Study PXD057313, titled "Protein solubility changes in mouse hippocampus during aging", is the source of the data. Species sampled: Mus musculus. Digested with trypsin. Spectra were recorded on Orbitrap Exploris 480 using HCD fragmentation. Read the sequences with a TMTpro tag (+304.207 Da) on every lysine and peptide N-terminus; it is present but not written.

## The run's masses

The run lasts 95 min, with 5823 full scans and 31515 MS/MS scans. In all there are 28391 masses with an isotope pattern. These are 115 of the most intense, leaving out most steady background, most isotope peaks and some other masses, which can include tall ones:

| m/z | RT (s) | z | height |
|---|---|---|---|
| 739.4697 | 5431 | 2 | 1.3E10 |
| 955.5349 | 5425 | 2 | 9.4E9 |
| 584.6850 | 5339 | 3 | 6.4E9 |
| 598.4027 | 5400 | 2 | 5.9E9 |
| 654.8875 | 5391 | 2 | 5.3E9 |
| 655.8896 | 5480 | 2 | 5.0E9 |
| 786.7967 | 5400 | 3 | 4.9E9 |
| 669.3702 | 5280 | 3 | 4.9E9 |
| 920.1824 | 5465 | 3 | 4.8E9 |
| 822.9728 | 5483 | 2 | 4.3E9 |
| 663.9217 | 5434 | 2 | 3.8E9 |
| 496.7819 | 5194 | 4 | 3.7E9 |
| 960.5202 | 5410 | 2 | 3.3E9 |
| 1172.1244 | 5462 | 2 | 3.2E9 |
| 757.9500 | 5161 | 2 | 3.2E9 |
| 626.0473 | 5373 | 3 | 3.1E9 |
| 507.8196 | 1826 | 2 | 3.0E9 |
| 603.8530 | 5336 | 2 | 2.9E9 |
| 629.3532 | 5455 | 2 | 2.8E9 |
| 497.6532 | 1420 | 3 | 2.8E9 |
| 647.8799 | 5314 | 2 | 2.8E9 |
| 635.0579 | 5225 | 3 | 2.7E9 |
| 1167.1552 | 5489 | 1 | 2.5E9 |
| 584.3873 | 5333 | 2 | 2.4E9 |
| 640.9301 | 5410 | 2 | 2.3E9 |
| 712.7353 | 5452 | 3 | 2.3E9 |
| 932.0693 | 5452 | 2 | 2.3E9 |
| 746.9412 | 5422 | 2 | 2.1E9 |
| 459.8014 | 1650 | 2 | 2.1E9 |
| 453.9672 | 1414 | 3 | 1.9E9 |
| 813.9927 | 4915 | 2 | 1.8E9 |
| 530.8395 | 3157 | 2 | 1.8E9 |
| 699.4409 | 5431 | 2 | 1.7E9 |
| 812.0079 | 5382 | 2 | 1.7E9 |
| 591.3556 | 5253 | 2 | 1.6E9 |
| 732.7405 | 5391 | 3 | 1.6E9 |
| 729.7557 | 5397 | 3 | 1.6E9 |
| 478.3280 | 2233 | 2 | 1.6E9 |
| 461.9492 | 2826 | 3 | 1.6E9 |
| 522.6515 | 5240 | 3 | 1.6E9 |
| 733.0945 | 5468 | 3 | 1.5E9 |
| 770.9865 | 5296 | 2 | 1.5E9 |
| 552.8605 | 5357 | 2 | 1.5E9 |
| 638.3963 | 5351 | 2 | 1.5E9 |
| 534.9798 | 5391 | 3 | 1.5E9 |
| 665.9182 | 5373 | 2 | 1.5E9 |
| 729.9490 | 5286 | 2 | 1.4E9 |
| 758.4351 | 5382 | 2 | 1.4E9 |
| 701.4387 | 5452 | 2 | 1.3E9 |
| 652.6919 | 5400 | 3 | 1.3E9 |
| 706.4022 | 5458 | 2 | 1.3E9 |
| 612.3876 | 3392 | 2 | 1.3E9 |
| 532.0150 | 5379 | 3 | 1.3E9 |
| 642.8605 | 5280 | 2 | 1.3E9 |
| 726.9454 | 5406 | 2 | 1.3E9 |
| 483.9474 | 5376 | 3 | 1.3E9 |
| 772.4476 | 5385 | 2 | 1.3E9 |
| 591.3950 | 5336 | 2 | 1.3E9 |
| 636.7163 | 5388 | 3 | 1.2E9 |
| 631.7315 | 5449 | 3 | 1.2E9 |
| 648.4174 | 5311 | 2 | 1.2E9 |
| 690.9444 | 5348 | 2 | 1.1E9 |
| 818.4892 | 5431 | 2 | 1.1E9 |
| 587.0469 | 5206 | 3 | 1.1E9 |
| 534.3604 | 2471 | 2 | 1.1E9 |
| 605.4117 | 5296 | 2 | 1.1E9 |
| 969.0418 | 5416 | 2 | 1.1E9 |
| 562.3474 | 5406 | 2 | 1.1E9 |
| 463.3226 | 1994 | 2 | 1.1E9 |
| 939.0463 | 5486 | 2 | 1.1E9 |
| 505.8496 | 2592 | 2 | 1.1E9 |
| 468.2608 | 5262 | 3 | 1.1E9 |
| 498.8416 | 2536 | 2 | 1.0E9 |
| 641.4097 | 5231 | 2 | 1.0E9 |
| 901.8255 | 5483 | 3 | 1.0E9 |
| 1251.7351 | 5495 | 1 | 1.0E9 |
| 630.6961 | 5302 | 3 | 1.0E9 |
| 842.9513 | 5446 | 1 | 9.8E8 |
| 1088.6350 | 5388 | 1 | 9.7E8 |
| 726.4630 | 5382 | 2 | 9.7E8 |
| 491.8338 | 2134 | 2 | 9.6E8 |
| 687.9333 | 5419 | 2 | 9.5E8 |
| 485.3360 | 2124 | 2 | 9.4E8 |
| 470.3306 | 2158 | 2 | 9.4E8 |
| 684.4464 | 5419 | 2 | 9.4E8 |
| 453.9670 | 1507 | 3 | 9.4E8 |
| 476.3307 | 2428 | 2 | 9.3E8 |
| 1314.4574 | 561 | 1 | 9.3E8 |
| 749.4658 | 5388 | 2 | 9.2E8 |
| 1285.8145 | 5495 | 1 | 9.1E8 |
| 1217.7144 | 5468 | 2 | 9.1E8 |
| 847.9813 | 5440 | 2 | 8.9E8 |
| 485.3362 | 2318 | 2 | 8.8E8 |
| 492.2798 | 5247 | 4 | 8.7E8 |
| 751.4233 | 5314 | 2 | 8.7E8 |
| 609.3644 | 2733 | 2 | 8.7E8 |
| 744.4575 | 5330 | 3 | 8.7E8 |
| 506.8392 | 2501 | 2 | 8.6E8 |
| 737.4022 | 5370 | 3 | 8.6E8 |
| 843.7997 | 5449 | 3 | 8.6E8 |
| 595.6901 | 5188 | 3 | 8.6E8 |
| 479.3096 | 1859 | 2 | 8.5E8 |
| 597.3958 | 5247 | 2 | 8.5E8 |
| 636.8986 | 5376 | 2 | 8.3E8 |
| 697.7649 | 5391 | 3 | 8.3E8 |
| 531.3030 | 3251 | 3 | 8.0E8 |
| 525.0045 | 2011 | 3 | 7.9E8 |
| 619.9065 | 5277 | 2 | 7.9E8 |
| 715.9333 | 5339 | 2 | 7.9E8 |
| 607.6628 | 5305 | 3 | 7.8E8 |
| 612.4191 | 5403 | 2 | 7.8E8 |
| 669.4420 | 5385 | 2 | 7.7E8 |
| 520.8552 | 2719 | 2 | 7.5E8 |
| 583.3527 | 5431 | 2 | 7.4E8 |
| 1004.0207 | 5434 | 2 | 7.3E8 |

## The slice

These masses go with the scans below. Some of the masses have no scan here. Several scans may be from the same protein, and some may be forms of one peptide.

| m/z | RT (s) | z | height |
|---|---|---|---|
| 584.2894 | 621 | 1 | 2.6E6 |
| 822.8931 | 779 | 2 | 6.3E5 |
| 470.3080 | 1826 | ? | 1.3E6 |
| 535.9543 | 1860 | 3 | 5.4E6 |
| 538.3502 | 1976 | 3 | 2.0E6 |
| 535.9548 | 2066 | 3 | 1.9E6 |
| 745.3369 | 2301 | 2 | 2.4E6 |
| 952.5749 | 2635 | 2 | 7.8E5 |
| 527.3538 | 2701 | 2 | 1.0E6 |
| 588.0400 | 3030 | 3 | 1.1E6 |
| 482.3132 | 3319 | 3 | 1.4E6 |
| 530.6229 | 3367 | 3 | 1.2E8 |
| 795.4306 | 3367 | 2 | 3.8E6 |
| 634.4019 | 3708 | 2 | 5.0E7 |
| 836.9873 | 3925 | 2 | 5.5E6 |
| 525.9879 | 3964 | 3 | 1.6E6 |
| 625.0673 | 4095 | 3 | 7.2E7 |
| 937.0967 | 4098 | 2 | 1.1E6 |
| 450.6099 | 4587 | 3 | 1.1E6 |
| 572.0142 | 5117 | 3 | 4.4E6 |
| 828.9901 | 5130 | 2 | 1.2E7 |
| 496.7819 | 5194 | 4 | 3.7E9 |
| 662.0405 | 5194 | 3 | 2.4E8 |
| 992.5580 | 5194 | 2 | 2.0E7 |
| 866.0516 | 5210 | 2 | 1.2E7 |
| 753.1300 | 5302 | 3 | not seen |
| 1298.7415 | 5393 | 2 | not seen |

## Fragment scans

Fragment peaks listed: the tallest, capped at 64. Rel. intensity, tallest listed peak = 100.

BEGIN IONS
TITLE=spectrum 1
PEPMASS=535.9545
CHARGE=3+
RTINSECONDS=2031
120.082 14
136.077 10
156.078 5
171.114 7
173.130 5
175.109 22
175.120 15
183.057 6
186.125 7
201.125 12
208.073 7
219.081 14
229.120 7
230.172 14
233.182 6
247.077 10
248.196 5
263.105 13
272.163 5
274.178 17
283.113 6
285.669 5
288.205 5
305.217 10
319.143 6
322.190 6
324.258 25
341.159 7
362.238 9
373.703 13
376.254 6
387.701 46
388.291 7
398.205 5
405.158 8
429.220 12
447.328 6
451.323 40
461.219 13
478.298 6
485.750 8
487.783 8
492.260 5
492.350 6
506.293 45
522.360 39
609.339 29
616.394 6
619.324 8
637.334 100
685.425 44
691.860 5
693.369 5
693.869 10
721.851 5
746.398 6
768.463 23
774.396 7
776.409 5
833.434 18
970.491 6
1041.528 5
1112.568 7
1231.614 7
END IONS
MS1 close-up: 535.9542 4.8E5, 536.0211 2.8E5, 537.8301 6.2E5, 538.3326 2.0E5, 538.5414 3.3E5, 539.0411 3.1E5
Proposed peptides: {"GGSMHM[Oxidation]YAK": "99%"}
Protein: Pyruvate dehydrogenase E1 component subunit alpha, somatic form, mitochondrial (Pdha1, P35486)
Fragment assignments:
- imm(Y), 136.077
- internal SM, 219.081
- cleaved tag, 305.217
- b1, 362.238
- b5^2+, 387.701
- y1, 451.323
- b6^2+, 461.219
- a3, 478.298
- b3, 506.293
- y2, 522.360
- a4, 609.339
- b4-H2O, 619.324
- b4, 637.334
- y3, 685.425
- a5, 746.398
- y4-CH4SO, 768.463
- b5, 774.396

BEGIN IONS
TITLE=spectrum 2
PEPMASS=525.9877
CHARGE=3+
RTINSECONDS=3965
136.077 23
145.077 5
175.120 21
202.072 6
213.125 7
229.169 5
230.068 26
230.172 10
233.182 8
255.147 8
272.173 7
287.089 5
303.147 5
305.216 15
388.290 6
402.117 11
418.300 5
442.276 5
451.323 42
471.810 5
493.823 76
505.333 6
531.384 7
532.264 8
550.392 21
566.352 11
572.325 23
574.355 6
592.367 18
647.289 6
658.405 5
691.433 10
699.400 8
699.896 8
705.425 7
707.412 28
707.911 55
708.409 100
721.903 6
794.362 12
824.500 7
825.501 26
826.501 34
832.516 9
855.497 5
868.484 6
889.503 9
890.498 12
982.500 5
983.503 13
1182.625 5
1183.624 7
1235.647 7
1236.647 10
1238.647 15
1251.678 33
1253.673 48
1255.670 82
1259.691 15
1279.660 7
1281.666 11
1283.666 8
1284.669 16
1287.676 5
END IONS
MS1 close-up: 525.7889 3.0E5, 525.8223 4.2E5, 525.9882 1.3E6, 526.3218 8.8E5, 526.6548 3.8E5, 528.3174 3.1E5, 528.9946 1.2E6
Proposed peptides: {"SISVYRDK": "90%"}
Protein: Thy-1 membrane glycoprotein (Thy1, P01831)
Fragment assignments:
- imm(Y), 136.077
- cleaved tag, 305.216
- y1, 451.323
- b2, 505.333
- y2, 566.352
- b3-H2O, 574.355
- b3, 592.367
- b4, 691.433
- y3-NH3, 705.425
- y4-NH3, 868.484

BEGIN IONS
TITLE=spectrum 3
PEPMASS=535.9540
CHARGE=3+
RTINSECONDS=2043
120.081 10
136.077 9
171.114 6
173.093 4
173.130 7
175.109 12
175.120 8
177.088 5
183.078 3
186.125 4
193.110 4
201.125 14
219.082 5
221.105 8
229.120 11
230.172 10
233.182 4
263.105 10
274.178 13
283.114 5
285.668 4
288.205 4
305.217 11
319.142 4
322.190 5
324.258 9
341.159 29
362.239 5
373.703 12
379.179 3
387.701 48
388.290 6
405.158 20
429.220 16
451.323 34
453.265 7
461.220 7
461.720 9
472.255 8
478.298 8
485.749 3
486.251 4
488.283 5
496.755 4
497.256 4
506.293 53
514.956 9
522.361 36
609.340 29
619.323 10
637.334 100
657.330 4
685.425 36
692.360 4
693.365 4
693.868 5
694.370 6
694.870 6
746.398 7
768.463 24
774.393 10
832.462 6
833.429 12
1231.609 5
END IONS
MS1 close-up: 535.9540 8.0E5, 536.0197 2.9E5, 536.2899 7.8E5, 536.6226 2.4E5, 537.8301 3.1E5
Same precursor as scan 1 and at about the same time. Recurring here: that scan's b3, b4, b5, b5^2+, b6^2+, y1, y2 and y3.
Proposed peptides: {"GGSMHM[Oxidation]YAK": "99%"}
Protein: Pyruvate dehydrogenase E1 component subunit alpha, somatic form, mitochondrial (Pdha1, P35486)
Fragment assignments:
- imm(Y), 136.077
- internal SM, 219.082
- cleaved tag, 305.217
- b1, 362.239
- b5^2+, 387.701
- y1, 451.323
- b6^2+, 461.220
- b6^2+ isotope, 461.720
- a3, 478.298
- b3-H2O, 488.283
- b3, 506.293
- y2, 522.361
- a4, 609.340
- b4-H2O, 619.323
- b4, 637.334
- y3, 685.425
- a5, 746.398
- y4-CH4SO, 768.463
- b5, 774.393
- y4, 832.462

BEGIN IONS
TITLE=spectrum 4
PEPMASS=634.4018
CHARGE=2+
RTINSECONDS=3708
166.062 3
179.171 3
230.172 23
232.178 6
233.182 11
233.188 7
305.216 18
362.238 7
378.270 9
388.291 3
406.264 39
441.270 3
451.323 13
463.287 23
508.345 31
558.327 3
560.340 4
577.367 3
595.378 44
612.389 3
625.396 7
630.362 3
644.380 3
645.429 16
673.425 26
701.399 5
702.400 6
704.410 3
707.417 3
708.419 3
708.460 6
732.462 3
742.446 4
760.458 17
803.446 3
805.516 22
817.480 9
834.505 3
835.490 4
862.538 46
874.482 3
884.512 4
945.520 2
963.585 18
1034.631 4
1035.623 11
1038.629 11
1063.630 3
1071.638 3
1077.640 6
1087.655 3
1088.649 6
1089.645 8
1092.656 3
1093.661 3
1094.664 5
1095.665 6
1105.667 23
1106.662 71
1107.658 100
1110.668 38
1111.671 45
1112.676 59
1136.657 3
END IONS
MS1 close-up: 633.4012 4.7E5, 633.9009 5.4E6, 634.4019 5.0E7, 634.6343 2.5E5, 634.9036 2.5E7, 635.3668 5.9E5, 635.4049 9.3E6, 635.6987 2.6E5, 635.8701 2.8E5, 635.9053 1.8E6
Proposed peptides: {"TGPLSGK": "99%"}
Protein: Probable ATP-dependent RNA helicase DDX5 (Ddx5, Q61656)
Fragment assignments:
- cleaved tag, 305.216
- a1, 378.270
- b1, 406.264
- y1, 451.323
- b2, 463.287
- y2, 508.345
- b3, 560.340
- y3-H2O, 577.367
- y3, 595.378
- parent-H2O^2+, 625.396
- a4, 645.429
- b4, 673.425
- y4, 708.460
- a5, 732.462
- b5-H2O, 742.446
- b5, 760.458
- y5, 805.516
- b6, 817.480
- y6, 862.538

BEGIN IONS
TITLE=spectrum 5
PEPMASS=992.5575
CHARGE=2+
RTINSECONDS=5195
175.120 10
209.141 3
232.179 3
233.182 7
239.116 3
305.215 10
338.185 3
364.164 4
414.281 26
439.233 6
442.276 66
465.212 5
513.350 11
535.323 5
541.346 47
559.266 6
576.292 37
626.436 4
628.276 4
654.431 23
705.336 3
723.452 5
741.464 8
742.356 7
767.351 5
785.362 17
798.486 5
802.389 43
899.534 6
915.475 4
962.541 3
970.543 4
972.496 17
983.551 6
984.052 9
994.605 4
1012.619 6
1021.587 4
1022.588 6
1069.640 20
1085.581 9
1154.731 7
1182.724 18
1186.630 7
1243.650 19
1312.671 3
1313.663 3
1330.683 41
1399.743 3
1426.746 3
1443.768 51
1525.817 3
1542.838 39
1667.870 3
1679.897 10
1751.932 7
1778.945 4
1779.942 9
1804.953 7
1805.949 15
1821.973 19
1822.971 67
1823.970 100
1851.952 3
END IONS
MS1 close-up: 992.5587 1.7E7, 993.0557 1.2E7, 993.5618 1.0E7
Proposed peptides: {"HVLSGTLGIPEHTYR": "99%"}
Protein: Thy-1 membrane glycoprotein (Thy1, P01831)
Fragment assignments:
- y1, 175.120
- internal HT, 239.116
- cleaved tag, 305.215
- y2, 338.185
- internal PEH, 364.164
- a1, 414.281
- y3, 439.233
- b1, 442.276
- internal PEHT, 465.212
- a2, 513.350
- b8^2+, 535.323
- b2, 541.346
- y4-NH3, 559.266
- y4, 576.292
- a3, 626.436
- internal PEHTY, 628.276
- b3, 654.431
- y5, 705.336
- b4-H2O, 723.452
- b4, 741.464
- y6-NH3, 785.362
- b5, 798.486
- y6, 802.389
- b6, 899.534
- y7, 915.475
- y8, 972.496
- parent-H2O^2+, 983.551
- parent-NH3^2+, 984.052
- b7-H2O, 994.605
- b7, 1012.619
- b8, 1069.640
- y9, 1085.581
- a9, 1154.731
- b9, 1182.724
- y10, 1186.630
- y11, 1243.650
- y12-H2O, 1312.671
- y12-NH3, 1313.663
- y12, 1330.683
- y13-NH3, 1426.746
- y13, 1443.768
- y14-NH3, 1525.817
- y14, 1542.838

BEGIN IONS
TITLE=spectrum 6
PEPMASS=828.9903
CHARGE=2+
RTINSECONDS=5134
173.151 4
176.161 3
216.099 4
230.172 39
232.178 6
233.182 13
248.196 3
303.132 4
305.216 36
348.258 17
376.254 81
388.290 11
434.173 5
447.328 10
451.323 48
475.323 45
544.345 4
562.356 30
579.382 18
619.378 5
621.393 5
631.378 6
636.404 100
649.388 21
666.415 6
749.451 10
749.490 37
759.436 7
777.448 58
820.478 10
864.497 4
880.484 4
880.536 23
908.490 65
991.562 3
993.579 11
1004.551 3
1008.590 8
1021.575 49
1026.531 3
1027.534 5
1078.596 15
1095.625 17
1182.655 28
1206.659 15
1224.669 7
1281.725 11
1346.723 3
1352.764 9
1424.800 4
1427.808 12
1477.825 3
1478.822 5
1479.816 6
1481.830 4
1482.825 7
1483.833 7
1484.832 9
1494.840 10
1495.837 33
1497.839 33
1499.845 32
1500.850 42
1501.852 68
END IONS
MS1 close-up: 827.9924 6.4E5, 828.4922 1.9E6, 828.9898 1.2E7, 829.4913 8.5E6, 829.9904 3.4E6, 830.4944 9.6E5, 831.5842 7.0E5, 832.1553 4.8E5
Proposed peptides: {"AVSSQMIGQK": "99%"}
Protein: Succinate--CoA ligase [ADP-forming] subunit beta, mitochondrial (Sucla2, Q9Z2I9)
Fragment assignments:
- internal SQ, 216.099
- internal SSQ, 303.132
- cleaved tag, 305.216
- a1, 348.258
- b1, 376.254
- internal SSQM, 434.173
- a2, 447.328
- y1, 451.323
- b2, 475.323
- b3-H2O, 544.345
- b3, 562.356
- y2, 579.382
- y3-NH3, 619.378
- a4, 621.393
- b4-H2O, 631.378
- y3, 636.404
- b4, 649.388
- a5, 749.451
- y4, 749.490
- b5-H2O, 759.436
- b5, 777.448
- parent-NH3^2+, 820.478
- y5, 880.536
- b6, 908.490
- y6-NH3, 991.562
- a7, 993.579
- b7-NH3, 1004.551
- y6, 1008.590
- b7, 1021.575
- b8, 1078.596
- y7, 1095.625
- y8, 1182.655
- b9, 1206.659
- y9, 1281.725

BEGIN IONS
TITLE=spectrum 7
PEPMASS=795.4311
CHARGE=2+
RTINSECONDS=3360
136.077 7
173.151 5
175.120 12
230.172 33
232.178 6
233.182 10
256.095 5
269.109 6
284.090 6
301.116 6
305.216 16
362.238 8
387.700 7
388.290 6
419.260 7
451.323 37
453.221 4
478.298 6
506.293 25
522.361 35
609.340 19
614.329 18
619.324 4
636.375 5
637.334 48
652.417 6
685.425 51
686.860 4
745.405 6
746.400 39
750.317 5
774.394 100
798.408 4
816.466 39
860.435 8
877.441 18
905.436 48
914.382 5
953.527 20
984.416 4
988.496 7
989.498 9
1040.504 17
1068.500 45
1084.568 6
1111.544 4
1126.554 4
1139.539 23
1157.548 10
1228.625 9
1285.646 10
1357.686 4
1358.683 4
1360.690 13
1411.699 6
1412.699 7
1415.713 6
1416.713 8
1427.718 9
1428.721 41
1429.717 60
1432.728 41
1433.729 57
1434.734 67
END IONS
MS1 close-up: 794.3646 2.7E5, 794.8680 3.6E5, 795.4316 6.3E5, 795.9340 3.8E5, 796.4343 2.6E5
Compared with scan 3, the neutral mass is about 15.99 Da lighter. Recurring here: scan 3's b1, b3, b4, b5, b5^2+, y1, y2 and y3. Shifted by that mass, divided by the ion's charge: that scan's b6^2+ to 453.221, y4 to 816.466.
Proposed peptides: {"GGSMHMYAK": "99%"}
Protein: Pyruvate dehydrogenase E1 component subunit alpha, somatic form, mitochondrial (Pdha1, P35486)
Fragment assignments:
- imm(Y), 136.077
- internal MH, 269.109
- cleaved tag, 305.216
- b1, 362.238
- b5^2+, 387.700
- b2, 419.260
- y1, 451.323
- b6^2+, 453.221
- a3, 478.298
- b3, 506.293
- y2, 522.361
- a4, 609.340
- b4-H2O, 619.324
- b4, 637.334
- y3, 685.425
- a5, 746.400
- b5, 774.394
- y4, 816.466
- a6, 877.441
- b6, 905.436
- y5, 953.527
- a7, 1040.504
- b7, 1068.500
- y6, 1084.568
- a8, 1111.544
- b8, 1139.539
- y8, 1228.625

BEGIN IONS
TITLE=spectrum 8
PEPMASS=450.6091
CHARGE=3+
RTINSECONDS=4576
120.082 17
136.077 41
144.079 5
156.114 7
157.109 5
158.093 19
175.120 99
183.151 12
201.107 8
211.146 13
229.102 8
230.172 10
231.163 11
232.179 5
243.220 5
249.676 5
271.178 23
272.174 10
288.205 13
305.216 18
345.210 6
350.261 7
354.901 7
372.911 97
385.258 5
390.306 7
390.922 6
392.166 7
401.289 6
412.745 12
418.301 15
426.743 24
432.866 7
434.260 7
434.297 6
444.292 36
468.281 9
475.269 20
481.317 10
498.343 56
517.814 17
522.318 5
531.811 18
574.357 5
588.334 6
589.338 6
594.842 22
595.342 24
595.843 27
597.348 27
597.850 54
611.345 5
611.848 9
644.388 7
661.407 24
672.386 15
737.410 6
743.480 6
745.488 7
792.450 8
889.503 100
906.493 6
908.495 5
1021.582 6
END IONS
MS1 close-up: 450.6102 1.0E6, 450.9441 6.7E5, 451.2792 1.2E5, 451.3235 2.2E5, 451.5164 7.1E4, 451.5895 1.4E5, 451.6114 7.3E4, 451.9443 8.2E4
Proposed peptides: {"RPMYPILR": "99%"}
Protein: Ubiquitin conjugation factor E4 A (Ube4a, E9Q735)
Fragment assignments:
- imm(Y), 136.077
- y1-H2O, 157.109
- y1-NH3, 158.093
- y1, 175.120
- internal PI-CO, 183.151
- internal PM-CO, 201.107
- internal PI, 211.146
- internal PM, 229.102
- b1^2+, 231.163
- y4^2+, 249.676
- y2-NH3, 271.178
- y2, 288.205
- cleaved tag, 305.216
- b3^2+, 345.210
- internal PMY, 392.166
- y3, 401.289
- b4^2+, 426.743
- b5^2+, 475.269
- y4-NH3, 481.317
- y4, 498.343
- b6^2+, 531.811
- y5, 661.407
- b3-NH3, 672.386
- y6, 792.450
- y7, 889.503

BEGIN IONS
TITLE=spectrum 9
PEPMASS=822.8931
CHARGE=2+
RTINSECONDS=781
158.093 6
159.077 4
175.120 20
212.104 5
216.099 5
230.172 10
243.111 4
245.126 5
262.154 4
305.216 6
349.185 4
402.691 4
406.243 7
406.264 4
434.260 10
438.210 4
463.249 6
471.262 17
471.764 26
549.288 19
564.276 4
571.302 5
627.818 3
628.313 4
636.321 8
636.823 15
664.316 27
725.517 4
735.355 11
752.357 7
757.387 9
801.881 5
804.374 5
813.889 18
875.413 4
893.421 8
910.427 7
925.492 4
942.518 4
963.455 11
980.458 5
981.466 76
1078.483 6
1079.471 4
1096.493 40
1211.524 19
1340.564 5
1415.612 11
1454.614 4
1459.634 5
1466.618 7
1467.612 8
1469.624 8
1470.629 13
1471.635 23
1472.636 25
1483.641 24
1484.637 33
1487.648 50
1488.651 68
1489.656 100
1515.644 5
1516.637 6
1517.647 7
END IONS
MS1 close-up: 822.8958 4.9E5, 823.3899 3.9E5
Proposed peptides: {"EDDASASTSQSSR": "99%"}
Protein: Eukaryotic translation initiation factor 4B (Eif4b, Q8BGD9)
Fragment assignments:
- y1-NH3, 158.093
- y1, 175.120
- y2-NH3, 245.126
- y2, 262.154
- cleaved tag, 305.216
- y3, 349.185
- a1, 406.264
- b1, 434.260
- b2, 549.288
- y5, 564.276
- a3, 636.321
- b3, 664.316
- b4, 735.355
- y7, 752.357
- b5-H2O, 804.374
- parent-H2O^2+, 813.889
- b6-H2O, 875.413
- b6, 893.421
- y9, 910.427
- y10-H2O, 963.455
- b7, 980.458
- y10, 981.466
- y11-H2O, 1078.483
- y11-NH3, 1079.471
- y11, 1096.493
- y12, 1211.524

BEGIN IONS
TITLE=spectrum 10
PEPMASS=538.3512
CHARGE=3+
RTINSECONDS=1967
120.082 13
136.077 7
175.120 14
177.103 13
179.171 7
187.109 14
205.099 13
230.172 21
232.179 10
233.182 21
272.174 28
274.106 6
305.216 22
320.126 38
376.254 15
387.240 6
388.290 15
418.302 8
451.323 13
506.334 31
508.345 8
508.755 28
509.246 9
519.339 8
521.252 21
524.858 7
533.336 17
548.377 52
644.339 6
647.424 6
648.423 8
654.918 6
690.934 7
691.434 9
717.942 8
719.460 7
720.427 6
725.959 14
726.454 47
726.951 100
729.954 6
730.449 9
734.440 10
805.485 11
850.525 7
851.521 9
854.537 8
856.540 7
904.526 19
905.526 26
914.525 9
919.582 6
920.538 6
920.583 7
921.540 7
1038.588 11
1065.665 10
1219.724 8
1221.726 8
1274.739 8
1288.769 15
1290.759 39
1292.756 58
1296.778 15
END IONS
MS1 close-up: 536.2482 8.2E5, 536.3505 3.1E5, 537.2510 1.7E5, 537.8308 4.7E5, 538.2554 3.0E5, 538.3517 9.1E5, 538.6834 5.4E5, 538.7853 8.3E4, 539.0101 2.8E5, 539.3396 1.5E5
Proposed peptides: {"AKAGEPK": "90%"}
Protein: Disks large-associated protein 4 (Dlgap4, B1AZP2)
Fragment assignments:
- cleaved tag, 305.216
- b1, 376.254
- y1, 451.323
- b5^2+, 533.336
- y2, 548.377
- y4, 734.440
- y5, 805.485
- b4-NH3, 919.582
- b4-NH3 isotope, 920.583
- b5, 1065.665

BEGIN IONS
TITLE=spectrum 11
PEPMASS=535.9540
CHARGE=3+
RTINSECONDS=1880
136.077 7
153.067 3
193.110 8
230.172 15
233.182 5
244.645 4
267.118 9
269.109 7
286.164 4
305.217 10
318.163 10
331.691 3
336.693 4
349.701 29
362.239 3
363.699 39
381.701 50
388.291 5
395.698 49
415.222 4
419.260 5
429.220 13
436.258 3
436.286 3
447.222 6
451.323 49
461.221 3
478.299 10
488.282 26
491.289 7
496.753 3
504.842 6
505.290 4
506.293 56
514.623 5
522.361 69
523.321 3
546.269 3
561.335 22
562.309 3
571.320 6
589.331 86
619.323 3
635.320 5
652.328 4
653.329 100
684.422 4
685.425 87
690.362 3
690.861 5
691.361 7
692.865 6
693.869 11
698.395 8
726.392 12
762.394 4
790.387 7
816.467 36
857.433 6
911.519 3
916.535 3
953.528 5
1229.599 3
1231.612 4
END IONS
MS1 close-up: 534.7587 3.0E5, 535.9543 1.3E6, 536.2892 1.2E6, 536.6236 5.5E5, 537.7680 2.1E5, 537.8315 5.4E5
The same precursor as scan 3, but 3 min earlier. A modification may sit on another residue here, which would move the fragments between the two sites. Recurring here: scan 3's b1, b3, b6^2+, y1, y2 and y3.
Proposed peptides: {"GGSM[Oxidation]HMYAK": "99%"}
Protein: Pyruvate dehydrogenase E1 component subunit alpha, somatic form, mitochondrial (Pdha1, P35486)
Fragment assignments:
- imm(Y), 136.077
- internal HM, 269.109
- cleaved tag, 305.217
- b1, 362.239
- b5^2+, 395.698
- b2, 419.260
- y1, 451.323
- b6^2+, 461.221
- a3, 478.299
- b3-H2O, 488.282
- b3, 506.293
- parent-CH4SO^3+, 514.623
- y2, 522.361
- b4-CH4SO, 589.331
- b4-H2O, 635.320
- b4, 653.329
- y3, 685.425
- b5-CH4SO, 726.392
- a5, 762.394
- b5, 790.387
- y4, 816.467
- b6-CH4SO, 857.433
- y5, 953.528

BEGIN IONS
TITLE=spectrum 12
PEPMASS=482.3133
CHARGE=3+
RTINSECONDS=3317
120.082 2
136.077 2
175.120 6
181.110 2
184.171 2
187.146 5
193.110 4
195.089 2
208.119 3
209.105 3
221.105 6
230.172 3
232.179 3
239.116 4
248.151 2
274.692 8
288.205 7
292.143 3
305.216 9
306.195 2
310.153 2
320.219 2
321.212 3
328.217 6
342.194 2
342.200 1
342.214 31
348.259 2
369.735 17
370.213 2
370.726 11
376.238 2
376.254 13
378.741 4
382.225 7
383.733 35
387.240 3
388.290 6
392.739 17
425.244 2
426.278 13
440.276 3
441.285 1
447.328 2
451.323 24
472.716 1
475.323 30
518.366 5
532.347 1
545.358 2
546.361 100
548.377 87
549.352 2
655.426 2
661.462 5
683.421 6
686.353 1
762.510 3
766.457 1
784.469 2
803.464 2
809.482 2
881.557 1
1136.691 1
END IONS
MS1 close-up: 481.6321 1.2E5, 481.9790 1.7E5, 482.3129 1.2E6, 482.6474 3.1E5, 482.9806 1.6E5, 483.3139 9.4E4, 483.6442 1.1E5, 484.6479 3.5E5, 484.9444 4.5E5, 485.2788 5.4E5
Proposed peptides: {"AVAHTLPK": "99%"}
Protein: Pogo transposable element with ZNF domain (Pogz, Q8BZH4)
Fragment assignments:
- internal AH-CO, 181.110
- internal AH, 209.105
- internal HT-H2O, 221.105
- internal HT, 239.116
- y2^2+, 274.692
- internal AHT-H2O, 292.143
- cleaved tag, 305.216
- internal AHT, 310.153
- b4^2+, 342.214
- a1, 348.259
- b1, 376.254
- b5-H2O^2+, 383.733
- b5^2+, 392.739
- b6-H2O^2+, 440.276
- y5-H2O^2+, 441.285
- a2, 447.328
- y1, 451.323
- b2, 475.323
- a3, 518.366
- b3, 546.361
- y2, 548.377
- a4, 655.426
- y3, 661.462
- b4, 683.421
- y4, 762.510
- b5-H2O, 766.457
- b5, 784.469
- y5-H2O, 881.557

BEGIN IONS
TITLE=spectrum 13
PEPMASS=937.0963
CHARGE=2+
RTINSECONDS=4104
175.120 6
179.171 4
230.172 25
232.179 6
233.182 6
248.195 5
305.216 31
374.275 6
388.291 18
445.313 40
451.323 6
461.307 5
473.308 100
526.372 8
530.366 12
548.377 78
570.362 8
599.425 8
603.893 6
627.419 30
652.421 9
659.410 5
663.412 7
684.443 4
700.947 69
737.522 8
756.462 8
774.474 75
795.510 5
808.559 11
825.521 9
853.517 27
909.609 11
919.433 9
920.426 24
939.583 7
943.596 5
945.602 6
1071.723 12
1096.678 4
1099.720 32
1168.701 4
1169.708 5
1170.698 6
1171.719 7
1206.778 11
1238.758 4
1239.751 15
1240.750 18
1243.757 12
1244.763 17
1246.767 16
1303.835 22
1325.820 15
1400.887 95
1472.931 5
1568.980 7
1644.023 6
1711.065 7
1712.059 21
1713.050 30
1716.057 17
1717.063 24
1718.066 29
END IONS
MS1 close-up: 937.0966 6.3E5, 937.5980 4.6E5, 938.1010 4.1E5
Proposed peptides: {"PAPPKPEPK": "85%", "AKPPPEPPK": "10%"}
Fragment assignments for the first candidate:
- cleaved tag, 305.216
- a1, 374.275
- a2, 445.313
- y1, 451.323
- b2, 473.308
- y2-H2O, 530.366
- y2, 548.377
- b3, 570.362
- y5^2+, 603.893
- internal PPK, 627.419
- y6^2+, 652.421
- y3-H2O, 659.410
- b7^2+, 663.412
- y7^2+, 700.947
- y4-H2O, 756.462
- y4, 774.474
- internal PPKPE, 853.517
- a5, 1071.723
- b5, 1099.720
- y5, 1206.778
- y6, 1303.835
- b7, 1325.820
- y7, 1400.887

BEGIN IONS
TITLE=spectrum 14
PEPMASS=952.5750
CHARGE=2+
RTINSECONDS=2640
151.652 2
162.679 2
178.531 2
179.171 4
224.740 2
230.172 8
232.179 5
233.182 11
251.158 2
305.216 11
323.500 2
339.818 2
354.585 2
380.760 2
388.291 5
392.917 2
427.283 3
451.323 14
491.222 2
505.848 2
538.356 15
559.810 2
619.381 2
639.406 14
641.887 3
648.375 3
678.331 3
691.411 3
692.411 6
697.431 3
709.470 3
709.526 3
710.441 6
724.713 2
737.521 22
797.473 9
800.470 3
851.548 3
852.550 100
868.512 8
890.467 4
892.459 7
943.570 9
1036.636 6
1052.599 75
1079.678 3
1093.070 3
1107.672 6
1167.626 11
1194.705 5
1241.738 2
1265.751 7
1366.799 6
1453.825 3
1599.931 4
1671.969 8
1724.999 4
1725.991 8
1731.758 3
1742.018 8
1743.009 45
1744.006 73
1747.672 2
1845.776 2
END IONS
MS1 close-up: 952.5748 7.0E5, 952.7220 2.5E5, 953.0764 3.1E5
Proposed peptides: {"KDPSASATSK": "99%"}
Protein: Matrin-3 (Matr3, Q8K310)
Fragment assignments:
- cleaved tag, 305.216
- y1, 451.323
- y2, 538.356
- y3, 639.406
- a1, 709.526
- y4, 710.441
- b1, 737.521
- y5, 797.473
- b2, 852.550
- y6, 868.512
- parent-H2O^2+, 943.570
- b4, 1036.636
- y8, 1052.599
- a5, 1079.678
- b5, 1107.672
- y9, 1167.626
- b6, 1194.705
- b7, 1265.751
- b8, 1366.799
- b9, 1453.825

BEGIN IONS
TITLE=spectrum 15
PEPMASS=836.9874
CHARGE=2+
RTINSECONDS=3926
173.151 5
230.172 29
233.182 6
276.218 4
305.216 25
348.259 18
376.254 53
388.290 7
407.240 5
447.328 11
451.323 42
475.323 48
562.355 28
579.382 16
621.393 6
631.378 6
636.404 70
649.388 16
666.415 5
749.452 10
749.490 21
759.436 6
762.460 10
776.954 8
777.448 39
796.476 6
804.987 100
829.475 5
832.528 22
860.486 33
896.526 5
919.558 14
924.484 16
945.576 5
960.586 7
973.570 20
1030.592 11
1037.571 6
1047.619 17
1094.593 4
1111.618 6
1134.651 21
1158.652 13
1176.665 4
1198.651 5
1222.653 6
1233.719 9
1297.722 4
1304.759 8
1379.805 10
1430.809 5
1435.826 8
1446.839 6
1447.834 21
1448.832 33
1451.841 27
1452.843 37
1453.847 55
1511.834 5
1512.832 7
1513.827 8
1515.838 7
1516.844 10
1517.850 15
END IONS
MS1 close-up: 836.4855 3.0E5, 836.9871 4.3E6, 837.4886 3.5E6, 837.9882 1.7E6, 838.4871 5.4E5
Against scan 6, the neutral mass is about 15.99 Da heavier. The peaks in common include scan 6's b2, b3, b4, b5, y1, y2, y3 and y4. Moved by the same mass: scan 6's b6 to 924.484, b7 to 1037.571, b8 to 1094.593, b9 to 1222.653, y5 to 896.526.
Proposed peptides: {"AVSSQM[Oxidation]IGQK": "99%"}
Protein: Succinate--CoA ligase [ADP-forming] subunit beta, mitochondrial (Sucla2, Q9Z2I9)
Fragment assignments:
- cleaved tag, 305.216
- a1, 348.259
- b1, 376.254
- a2, 447.328
- y1, 451.323
- b2, 475.323
- b3, 562.355
- y2, 579.382
- a4, 621.393
- b4-H2O, 631.378
- y3, 636.404
- b4, 649.388
- a5, 749.452
- y4, 749.490
- b5-H2O, 759.436
- b5, 777.448
- parent-CH4SO^2+, 804.987
- y5-CH4SO, 832.528
- b6-CH4SO, 860.486
- y5, 896.526
- b6, 924.484
- y6-CH4SO, 960.586
- b7-CH4SO, 973.570
- b8-CH4SO, 1030.592
- b7, 1037.571
- y7-CH4SO, 1047.619
- b8, 1094.593
- y7, 1111.618
- y8-CH4SO, 1134.651
- b9-CH4SO, 1158.652
- y8, 1198.651
- b9, 1222.653
- y9-CH4SO, 1233.719
- y9, 1297.722

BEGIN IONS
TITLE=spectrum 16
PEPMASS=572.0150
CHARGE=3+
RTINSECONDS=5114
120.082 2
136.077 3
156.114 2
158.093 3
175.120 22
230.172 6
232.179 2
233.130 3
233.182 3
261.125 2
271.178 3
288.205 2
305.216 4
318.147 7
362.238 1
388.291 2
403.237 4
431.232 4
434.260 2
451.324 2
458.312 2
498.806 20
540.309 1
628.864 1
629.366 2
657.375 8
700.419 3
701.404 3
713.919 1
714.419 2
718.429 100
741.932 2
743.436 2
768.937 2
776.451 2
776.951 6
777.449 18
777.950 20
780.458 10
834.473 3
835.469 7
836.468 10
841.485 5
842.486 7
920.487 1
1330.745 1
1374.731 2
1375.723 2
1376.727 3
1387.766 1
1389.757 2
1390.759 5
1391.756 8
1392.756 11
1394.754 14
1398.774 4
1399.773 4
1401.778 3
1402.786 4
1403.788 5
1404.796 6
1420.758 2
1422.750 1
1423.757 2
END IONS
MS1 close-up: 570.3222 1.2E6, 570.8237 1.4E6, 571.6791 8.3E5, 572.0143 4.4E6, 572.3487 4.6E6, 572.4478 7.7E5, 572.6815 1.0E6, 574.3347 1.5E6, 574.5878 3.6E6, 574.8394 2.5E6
Proposed peptides: {"GKSDPYGIIR": "99%"}
Protein: Extended synaptotagmin-2 (Esyt2, Q3TZZ7)
Fragment assignments:
- imm(Y), 136.077
- y1-NH3, 158.093
- y1, 175.120
- internal PY-CO, 233.130
- internal PY, 261.125
- y2-NH3, 271.178
- y2, 288.205
- cleaved tag, 305.216
- internal PYG, 318.147
- b1, 362.238
- internal PYGI, 431.232
- y4, 458.312
- b4^2+, 498.806
- b6^2+, 628.864
- b7^2+, 657.375
- y6-NH3, 701.404
- b8^2+, 713.919
- b8^2+ isotope, 714.419
- y6, 718.429
- y8, 920.487

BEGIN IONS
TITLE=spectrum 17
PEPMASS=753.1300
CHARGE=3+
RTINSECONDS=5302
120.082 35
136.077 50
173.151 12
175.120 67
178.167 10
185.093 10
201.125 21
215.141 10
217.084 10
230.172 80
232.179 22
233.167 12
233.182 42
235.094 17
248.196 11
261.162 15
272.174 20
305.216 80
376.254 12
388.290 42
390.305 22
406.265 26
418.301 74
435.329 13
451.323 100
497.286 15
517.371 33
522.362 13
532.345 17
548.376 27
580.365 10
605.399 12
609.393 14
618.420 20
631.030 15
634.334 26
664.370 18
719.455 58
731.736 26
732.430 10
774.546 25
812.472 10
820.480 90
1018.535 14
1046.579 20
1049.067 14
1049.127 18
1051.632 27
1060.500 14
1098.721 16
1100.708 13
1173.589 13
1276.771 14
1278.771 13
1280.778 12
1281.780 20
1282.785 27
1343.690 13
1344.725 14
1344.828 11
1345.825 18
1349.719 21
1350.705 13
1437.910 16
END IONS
Proposed peptides: {"LVTSDPEINTKK": "99%"}
Protein: Nuclear migration protein nudC (Nudc, O35685)
Fragment assignments:
- cleaved tag, 305.216
- a1, 390.305
- b1, 418.301
- y1, 451.323
- b2, 517.371
- b3, 618.420
- y7^2+, 719.455
- b5, 820.480
- b7, 1046.579
- y4, 1098.721
- y7, 1437.910

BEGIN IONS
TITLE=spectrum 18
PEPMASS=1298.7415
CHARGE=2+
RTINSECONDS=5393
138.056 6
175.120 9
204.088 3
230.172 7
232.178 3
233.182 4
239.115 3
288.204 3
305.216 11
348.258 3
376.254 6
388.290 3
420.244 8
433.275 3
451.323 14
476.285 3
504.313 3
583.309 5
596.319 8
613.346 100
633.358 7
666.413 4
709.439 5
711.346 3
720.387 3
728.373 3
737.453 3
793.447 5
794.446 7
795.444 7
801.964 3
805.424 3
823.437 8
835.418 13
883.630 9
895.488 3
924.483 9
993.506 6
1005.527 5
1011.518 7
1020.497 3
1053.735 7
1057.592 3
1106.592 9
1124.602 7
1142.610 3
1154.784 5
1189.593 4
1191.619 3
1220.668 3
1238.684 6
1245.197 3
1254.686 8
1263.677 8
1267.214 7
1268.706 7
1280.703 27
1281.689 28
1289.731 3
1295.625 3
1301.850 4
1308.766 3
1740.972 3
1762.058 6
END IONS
Proposed peptides: {"AGAESDGQFQFTGIKK": "99%"}
Protein: ATP synthase F(0) complex subunit k, mitochondrial (Atp5mk, Q78IK2)
Fragment assignments:
- cleaved tag, 305.216
- a1, 348.258
- b1, 376.254
- b2, 433.275
- y1, 451.323
- b3, 504.313
- b4, 633.358
- b5, 720.387
- b6, 835.418
- y2, 883.630
- b8, 1020.497
- y4, 1053.735
- y5, 1154.784
- parent-H2O^2+, 1289.731
- b10, 1295.625
- y6, 1301.850
- y10, 1762.058

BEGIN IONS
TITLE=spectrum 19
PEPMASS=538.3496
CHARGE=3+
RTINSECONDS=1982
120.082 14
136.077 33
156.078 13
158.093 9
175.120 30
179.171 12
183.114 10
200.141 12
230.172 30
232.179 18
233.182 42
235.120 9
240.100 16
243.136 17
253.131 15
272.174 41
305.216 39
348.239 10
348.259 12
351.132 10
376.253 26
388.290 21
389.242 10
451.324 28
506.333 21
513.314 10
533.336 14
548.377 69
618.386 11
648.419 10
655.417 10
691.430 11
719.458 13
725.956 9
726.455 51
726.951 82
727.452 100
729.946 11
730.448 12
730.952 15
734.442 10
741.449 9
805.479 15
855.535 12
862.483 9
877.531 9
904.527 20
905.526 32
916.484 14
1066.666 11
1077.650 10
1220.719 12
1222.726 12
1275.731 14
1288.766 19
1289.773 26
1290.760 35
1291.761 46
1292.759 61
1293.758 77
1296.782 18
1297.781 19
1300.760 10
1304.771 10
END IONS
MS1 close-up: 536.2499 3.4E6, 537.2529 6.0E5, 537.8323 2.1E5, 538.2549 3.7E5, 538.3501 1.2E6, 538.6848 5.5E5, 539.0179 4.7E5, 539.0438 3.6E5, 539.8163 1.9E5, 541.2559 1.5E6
The same precursor as scan 10 and at about the same time. The peaks in common include that scan's b1, b5^2+, y1, y2, y4 and y5.
Proposed peptides: {"AKAGEPK": "90%"}
Protein: Disks large-associated protein 4 (Dlgap4, B1AZP2)
Fragment assignments:
- cleaved tag, 305.216
- a1, 348.259
- b1, 376.253
- y1, 451.324
- b5^2+, 533.336
- y2, 548.377
- y4, 734.442
- y5, 805.479

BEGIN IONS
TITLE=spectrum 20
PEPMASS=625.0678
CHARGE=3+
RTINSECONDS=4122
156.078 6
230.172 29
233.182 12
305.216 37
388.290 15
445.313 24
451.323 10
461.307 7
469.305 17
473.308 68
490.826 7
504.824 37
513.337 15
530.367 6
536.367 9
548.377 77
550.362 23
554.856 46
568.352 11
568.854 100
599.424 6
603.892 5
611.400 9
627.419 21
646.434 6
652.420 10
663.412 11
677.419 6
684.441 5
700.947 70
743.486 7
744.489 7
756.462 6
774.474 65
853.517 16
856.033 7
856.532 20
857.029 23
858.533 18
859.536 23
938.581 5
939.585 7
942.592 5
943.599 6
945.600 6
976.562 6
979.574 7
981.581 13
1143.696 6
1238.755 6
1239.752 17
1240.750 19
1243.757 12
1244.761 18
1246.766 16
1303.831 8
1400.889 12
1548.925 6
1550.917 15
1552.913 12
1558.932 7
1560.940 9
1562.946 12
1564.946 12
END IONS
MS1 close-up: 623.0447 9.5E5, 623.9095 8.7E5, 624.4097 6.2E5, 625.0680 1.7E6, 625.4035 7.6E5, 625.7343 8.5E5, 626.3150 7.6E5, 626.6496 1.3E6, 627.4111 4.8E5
The same neutral mass as scan 13, at another charge and at about the same time. Shared peaks include that scan's y1, y2, y4, y5^2+, y6, y6^2+, y7 and y7^2+.
Proposed peptides: {"PAPPKPEPK": "90%"}
Fragment assignments:
- cleaved tag, 305.216
- a2, 445.313
- y1, 451.323
- b2, 473.308
- y2-H2O, 530.367
- y2, 548.377
- b5^2+, 550.362
- y5^2+, 603.892
- internal PPK, 627.419
- y6^2+, 652.420
- b7^2+, 663.412
- y3, 677.419
- y7^2+, 700.947
- y4-H2O, 756.462
- y4, 774.474
- internal PPKPE, 853.517
- y6, 1303.831
- y7, 1400.889

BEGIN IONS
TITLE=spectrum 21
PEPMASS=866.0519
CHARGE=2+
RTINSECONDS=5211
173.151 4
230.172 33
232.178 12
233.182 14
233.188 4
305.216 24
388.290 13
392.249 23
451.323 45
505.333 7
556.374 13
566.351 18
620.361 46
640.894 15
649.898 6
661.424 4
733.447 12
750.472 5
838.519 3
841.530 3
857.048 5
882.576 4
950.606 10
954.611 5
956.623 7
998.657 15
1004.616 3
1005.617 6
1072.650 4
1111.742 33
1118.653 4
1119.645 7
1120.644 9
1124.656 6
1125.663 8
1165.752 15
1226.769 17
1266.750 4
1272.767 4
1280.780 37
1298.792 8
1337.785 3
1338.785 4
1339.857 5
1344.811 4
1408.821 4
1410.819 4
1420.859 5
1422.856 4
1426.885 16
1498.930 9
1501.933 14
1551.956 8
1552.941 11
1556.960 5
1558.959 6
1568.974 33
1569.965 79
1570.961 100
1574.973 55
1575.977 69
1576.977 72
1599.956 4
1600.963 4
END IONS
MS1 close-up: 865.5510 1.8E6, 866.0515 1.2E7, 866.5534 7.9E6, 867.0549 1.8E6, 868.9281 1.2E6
Proposed peptides: {"SIDLKDK": "80%", "SLDLKDK": "20%"}
Protein: 60 kDa heat shock protein, mitochondrial (Hspd1, P63038) (or a close relative)
Fragment assignments for the first candidate:
- cleaved tag, 305.216
- b1, 392.249
- y1, 451.323
- b2, 505.333
- y4^2+, 556.374
- y2, 566.351
- b3, 620.361
- b6^2+, 640.894
- y6-H2O^2+, 661.424
- b4, 733.447
- parent-H2O^2+, 857.048
- y3, 998.657
- y4, 1111.742
- b5, 1165.752
- y5, 1226.769
- b6, 1280.780
- y6, 1339.857

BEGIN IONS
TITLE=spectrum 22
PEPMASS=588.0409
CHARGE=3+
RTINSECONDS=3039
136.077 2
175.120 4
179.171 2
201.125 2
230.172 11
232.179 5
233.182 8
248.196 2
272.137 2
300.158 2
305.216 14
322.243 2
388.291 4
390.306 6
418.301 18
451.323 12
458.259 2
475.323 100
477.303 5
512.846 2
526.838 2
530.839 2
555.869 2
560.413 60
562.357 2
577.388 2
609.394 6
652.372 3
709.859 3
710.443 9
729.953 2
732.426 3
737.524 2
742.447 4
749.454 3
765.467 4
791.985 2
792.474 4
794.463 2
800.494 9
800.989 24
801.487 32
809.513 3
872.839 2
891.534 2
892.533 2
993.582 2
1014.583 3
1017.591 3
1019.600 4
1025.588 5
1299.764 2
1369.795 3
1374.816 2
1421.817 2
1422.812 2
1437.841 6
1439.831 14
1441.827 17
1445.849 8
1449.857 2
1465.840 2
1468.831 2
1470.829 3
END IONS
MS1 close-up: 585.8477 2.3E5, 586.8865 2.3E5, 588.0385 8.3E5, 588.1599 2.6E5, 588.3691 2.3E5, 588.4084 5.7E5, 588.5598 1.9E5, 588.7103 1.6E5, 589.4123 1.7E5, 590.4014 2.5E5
Proposed peptides: {"KSEVTGTK": "90%"}
Protein: WD repeat-containing protein 43 (Wdr43, Q6ZQL4)
Fragment assignments:
- cleaved tag, 305.216
- y1, 451.323
- b3^2+, 477.303
- b4^2+, 526.838
- y3, 609.394
- y4, 710.443
- b1, 737.524
- y5, 809.513
- y7, 1025.588

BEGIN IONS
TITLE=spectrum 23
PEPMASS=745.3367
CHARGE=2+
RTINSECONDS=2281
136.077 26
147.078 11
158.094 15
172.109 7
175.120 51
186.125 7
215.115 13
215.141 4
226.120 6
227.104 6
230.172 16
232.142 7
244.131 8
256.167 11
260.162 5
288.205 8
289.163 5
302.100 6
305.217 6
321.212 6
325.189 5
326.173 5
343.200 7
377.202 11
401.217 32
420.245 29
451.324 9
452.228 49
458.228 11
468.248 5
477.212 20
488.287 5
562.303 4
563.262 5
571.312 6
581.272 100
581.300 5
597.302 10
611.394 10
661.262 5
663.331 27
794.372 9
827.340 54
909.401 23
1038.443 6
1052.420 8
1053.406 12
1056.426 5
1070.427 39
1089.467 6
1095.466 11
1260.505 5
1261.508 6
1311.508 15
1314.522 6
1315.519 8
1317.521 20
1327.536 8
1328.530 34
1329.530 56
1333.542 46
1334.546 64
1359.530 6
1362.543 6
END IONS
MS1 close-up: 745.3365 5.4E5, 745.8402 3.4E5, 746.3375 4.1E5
Proposed peptides: {"DQDMDEGYGR": "99%"}
Protein: YLP motif-containing protein 1 (Ylpm1, D3YWX2)
Fragment assignments:
- imm(Y), 136.077
- y1-NH3, 158.094
- y1, 175.120
- y2-NH3, 215.115
- y2, 232.142
- internal DEG, 302.100
- cleaved tag, 305.217
- b1, 420.245
- y4, 452.228
- y5-H2O, 563.262
- y5, 581.272
- b3, 663.331
- b4, 794.372
- y7, 827.340
- b5, 909.401
- b6, 1038.443
- y9-H2O, 1052.420
- y9-NH3, 1053.406
- y9, 1070.427
- b7, 1095.466

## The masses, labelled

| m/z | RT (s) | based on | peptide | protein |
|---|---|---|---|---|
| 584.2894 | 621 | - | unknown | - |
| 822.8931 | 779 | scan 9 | EDDASASTSQSSR | Eif4b |
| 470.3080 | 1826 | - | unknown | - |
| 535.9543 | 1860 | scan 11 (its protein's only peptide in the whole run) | GGSM[Oxidation]HMYAK | Pdha1 (rests on one peptide) |
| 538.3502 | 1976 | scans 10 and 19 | AKAGEPK | Dlgap4 |
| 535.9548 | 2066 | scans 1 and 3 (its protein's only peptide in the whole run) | GGSMHM[Oxidation]YAK | Pdha1 (rests on one peptide) |
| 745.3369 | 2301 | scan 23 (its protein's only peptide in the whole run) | DQDMDEGYGR | Ylpm1 (rests on one peptide) |
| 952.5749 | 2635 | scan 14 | KDPSASATSK | Matr3 |
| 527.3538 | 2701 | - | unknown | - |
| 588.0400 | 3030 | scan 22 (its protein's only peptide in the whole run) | KSEVTGTK | Wdr43 (rests on one peptide) |
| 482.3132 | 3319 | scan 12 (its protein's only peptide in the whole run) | AVAHTLPK | Pogz (rests on one peptide) |
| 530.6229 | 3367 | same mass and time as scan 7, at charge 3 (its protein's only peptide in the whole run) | GGSMHMYAK | Pdha1 (rests on one peptide) |
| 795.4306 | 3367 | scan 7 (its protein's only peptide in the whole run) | GGSMHMYAK | Pdha1 (rests on one peptide) |
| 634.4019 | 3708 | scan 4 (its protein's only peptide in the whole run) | TGPLSGK | Ddx5 (rests on one peptide) |
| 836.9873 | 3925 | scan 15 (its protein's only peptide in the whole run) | AVSSQM[Oxidation]IGQK | Sucla2 (rests on one peptide) |
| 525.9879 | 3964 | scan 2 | SISVYRDK | Thy1 |
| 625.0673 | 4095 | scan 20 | PAPPKPEPK | - |
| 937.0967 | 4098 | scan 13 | PAPPKPEPK | - |
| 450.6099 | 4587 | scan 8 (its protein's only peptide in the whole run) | RPMYPILR | Ube4a (rests on one peptide) |
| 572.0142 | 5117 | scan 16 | GKSDPYGIIR | Esyt2 |
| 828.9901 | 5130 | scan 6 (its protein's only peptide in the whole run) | AVSSQMIGQK | Sucla2 (rests on one peptide) |
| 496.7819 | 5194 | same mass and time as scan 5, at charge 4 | HVLSGTLGIPEHTYR | Thy1 |
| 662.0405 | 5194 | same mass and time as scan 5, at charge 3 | HVLSGTLGIPEHTYR | Thy1 |
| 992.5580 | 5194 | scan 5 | HVLSGTLGIPEHTYR | Thy1 |
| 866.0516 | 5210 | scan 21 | SIDLKDK (I or L uncertain) | Hspd1 (or a close relative) |
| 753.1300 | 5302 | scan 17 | LVTSDPEINTKK | Nudc |
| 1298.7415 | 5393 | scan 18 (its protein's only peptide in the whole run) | AGAESDGQFQFTGIKK | Atp5mk (rests on one peptide) |

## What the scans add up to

- Scans 2 and 5: 2 peptides of Thy-1 membrane glycoprotein (Thy1, P01831). These scans cover residues 62-76 and 120-127 of its 162 residues.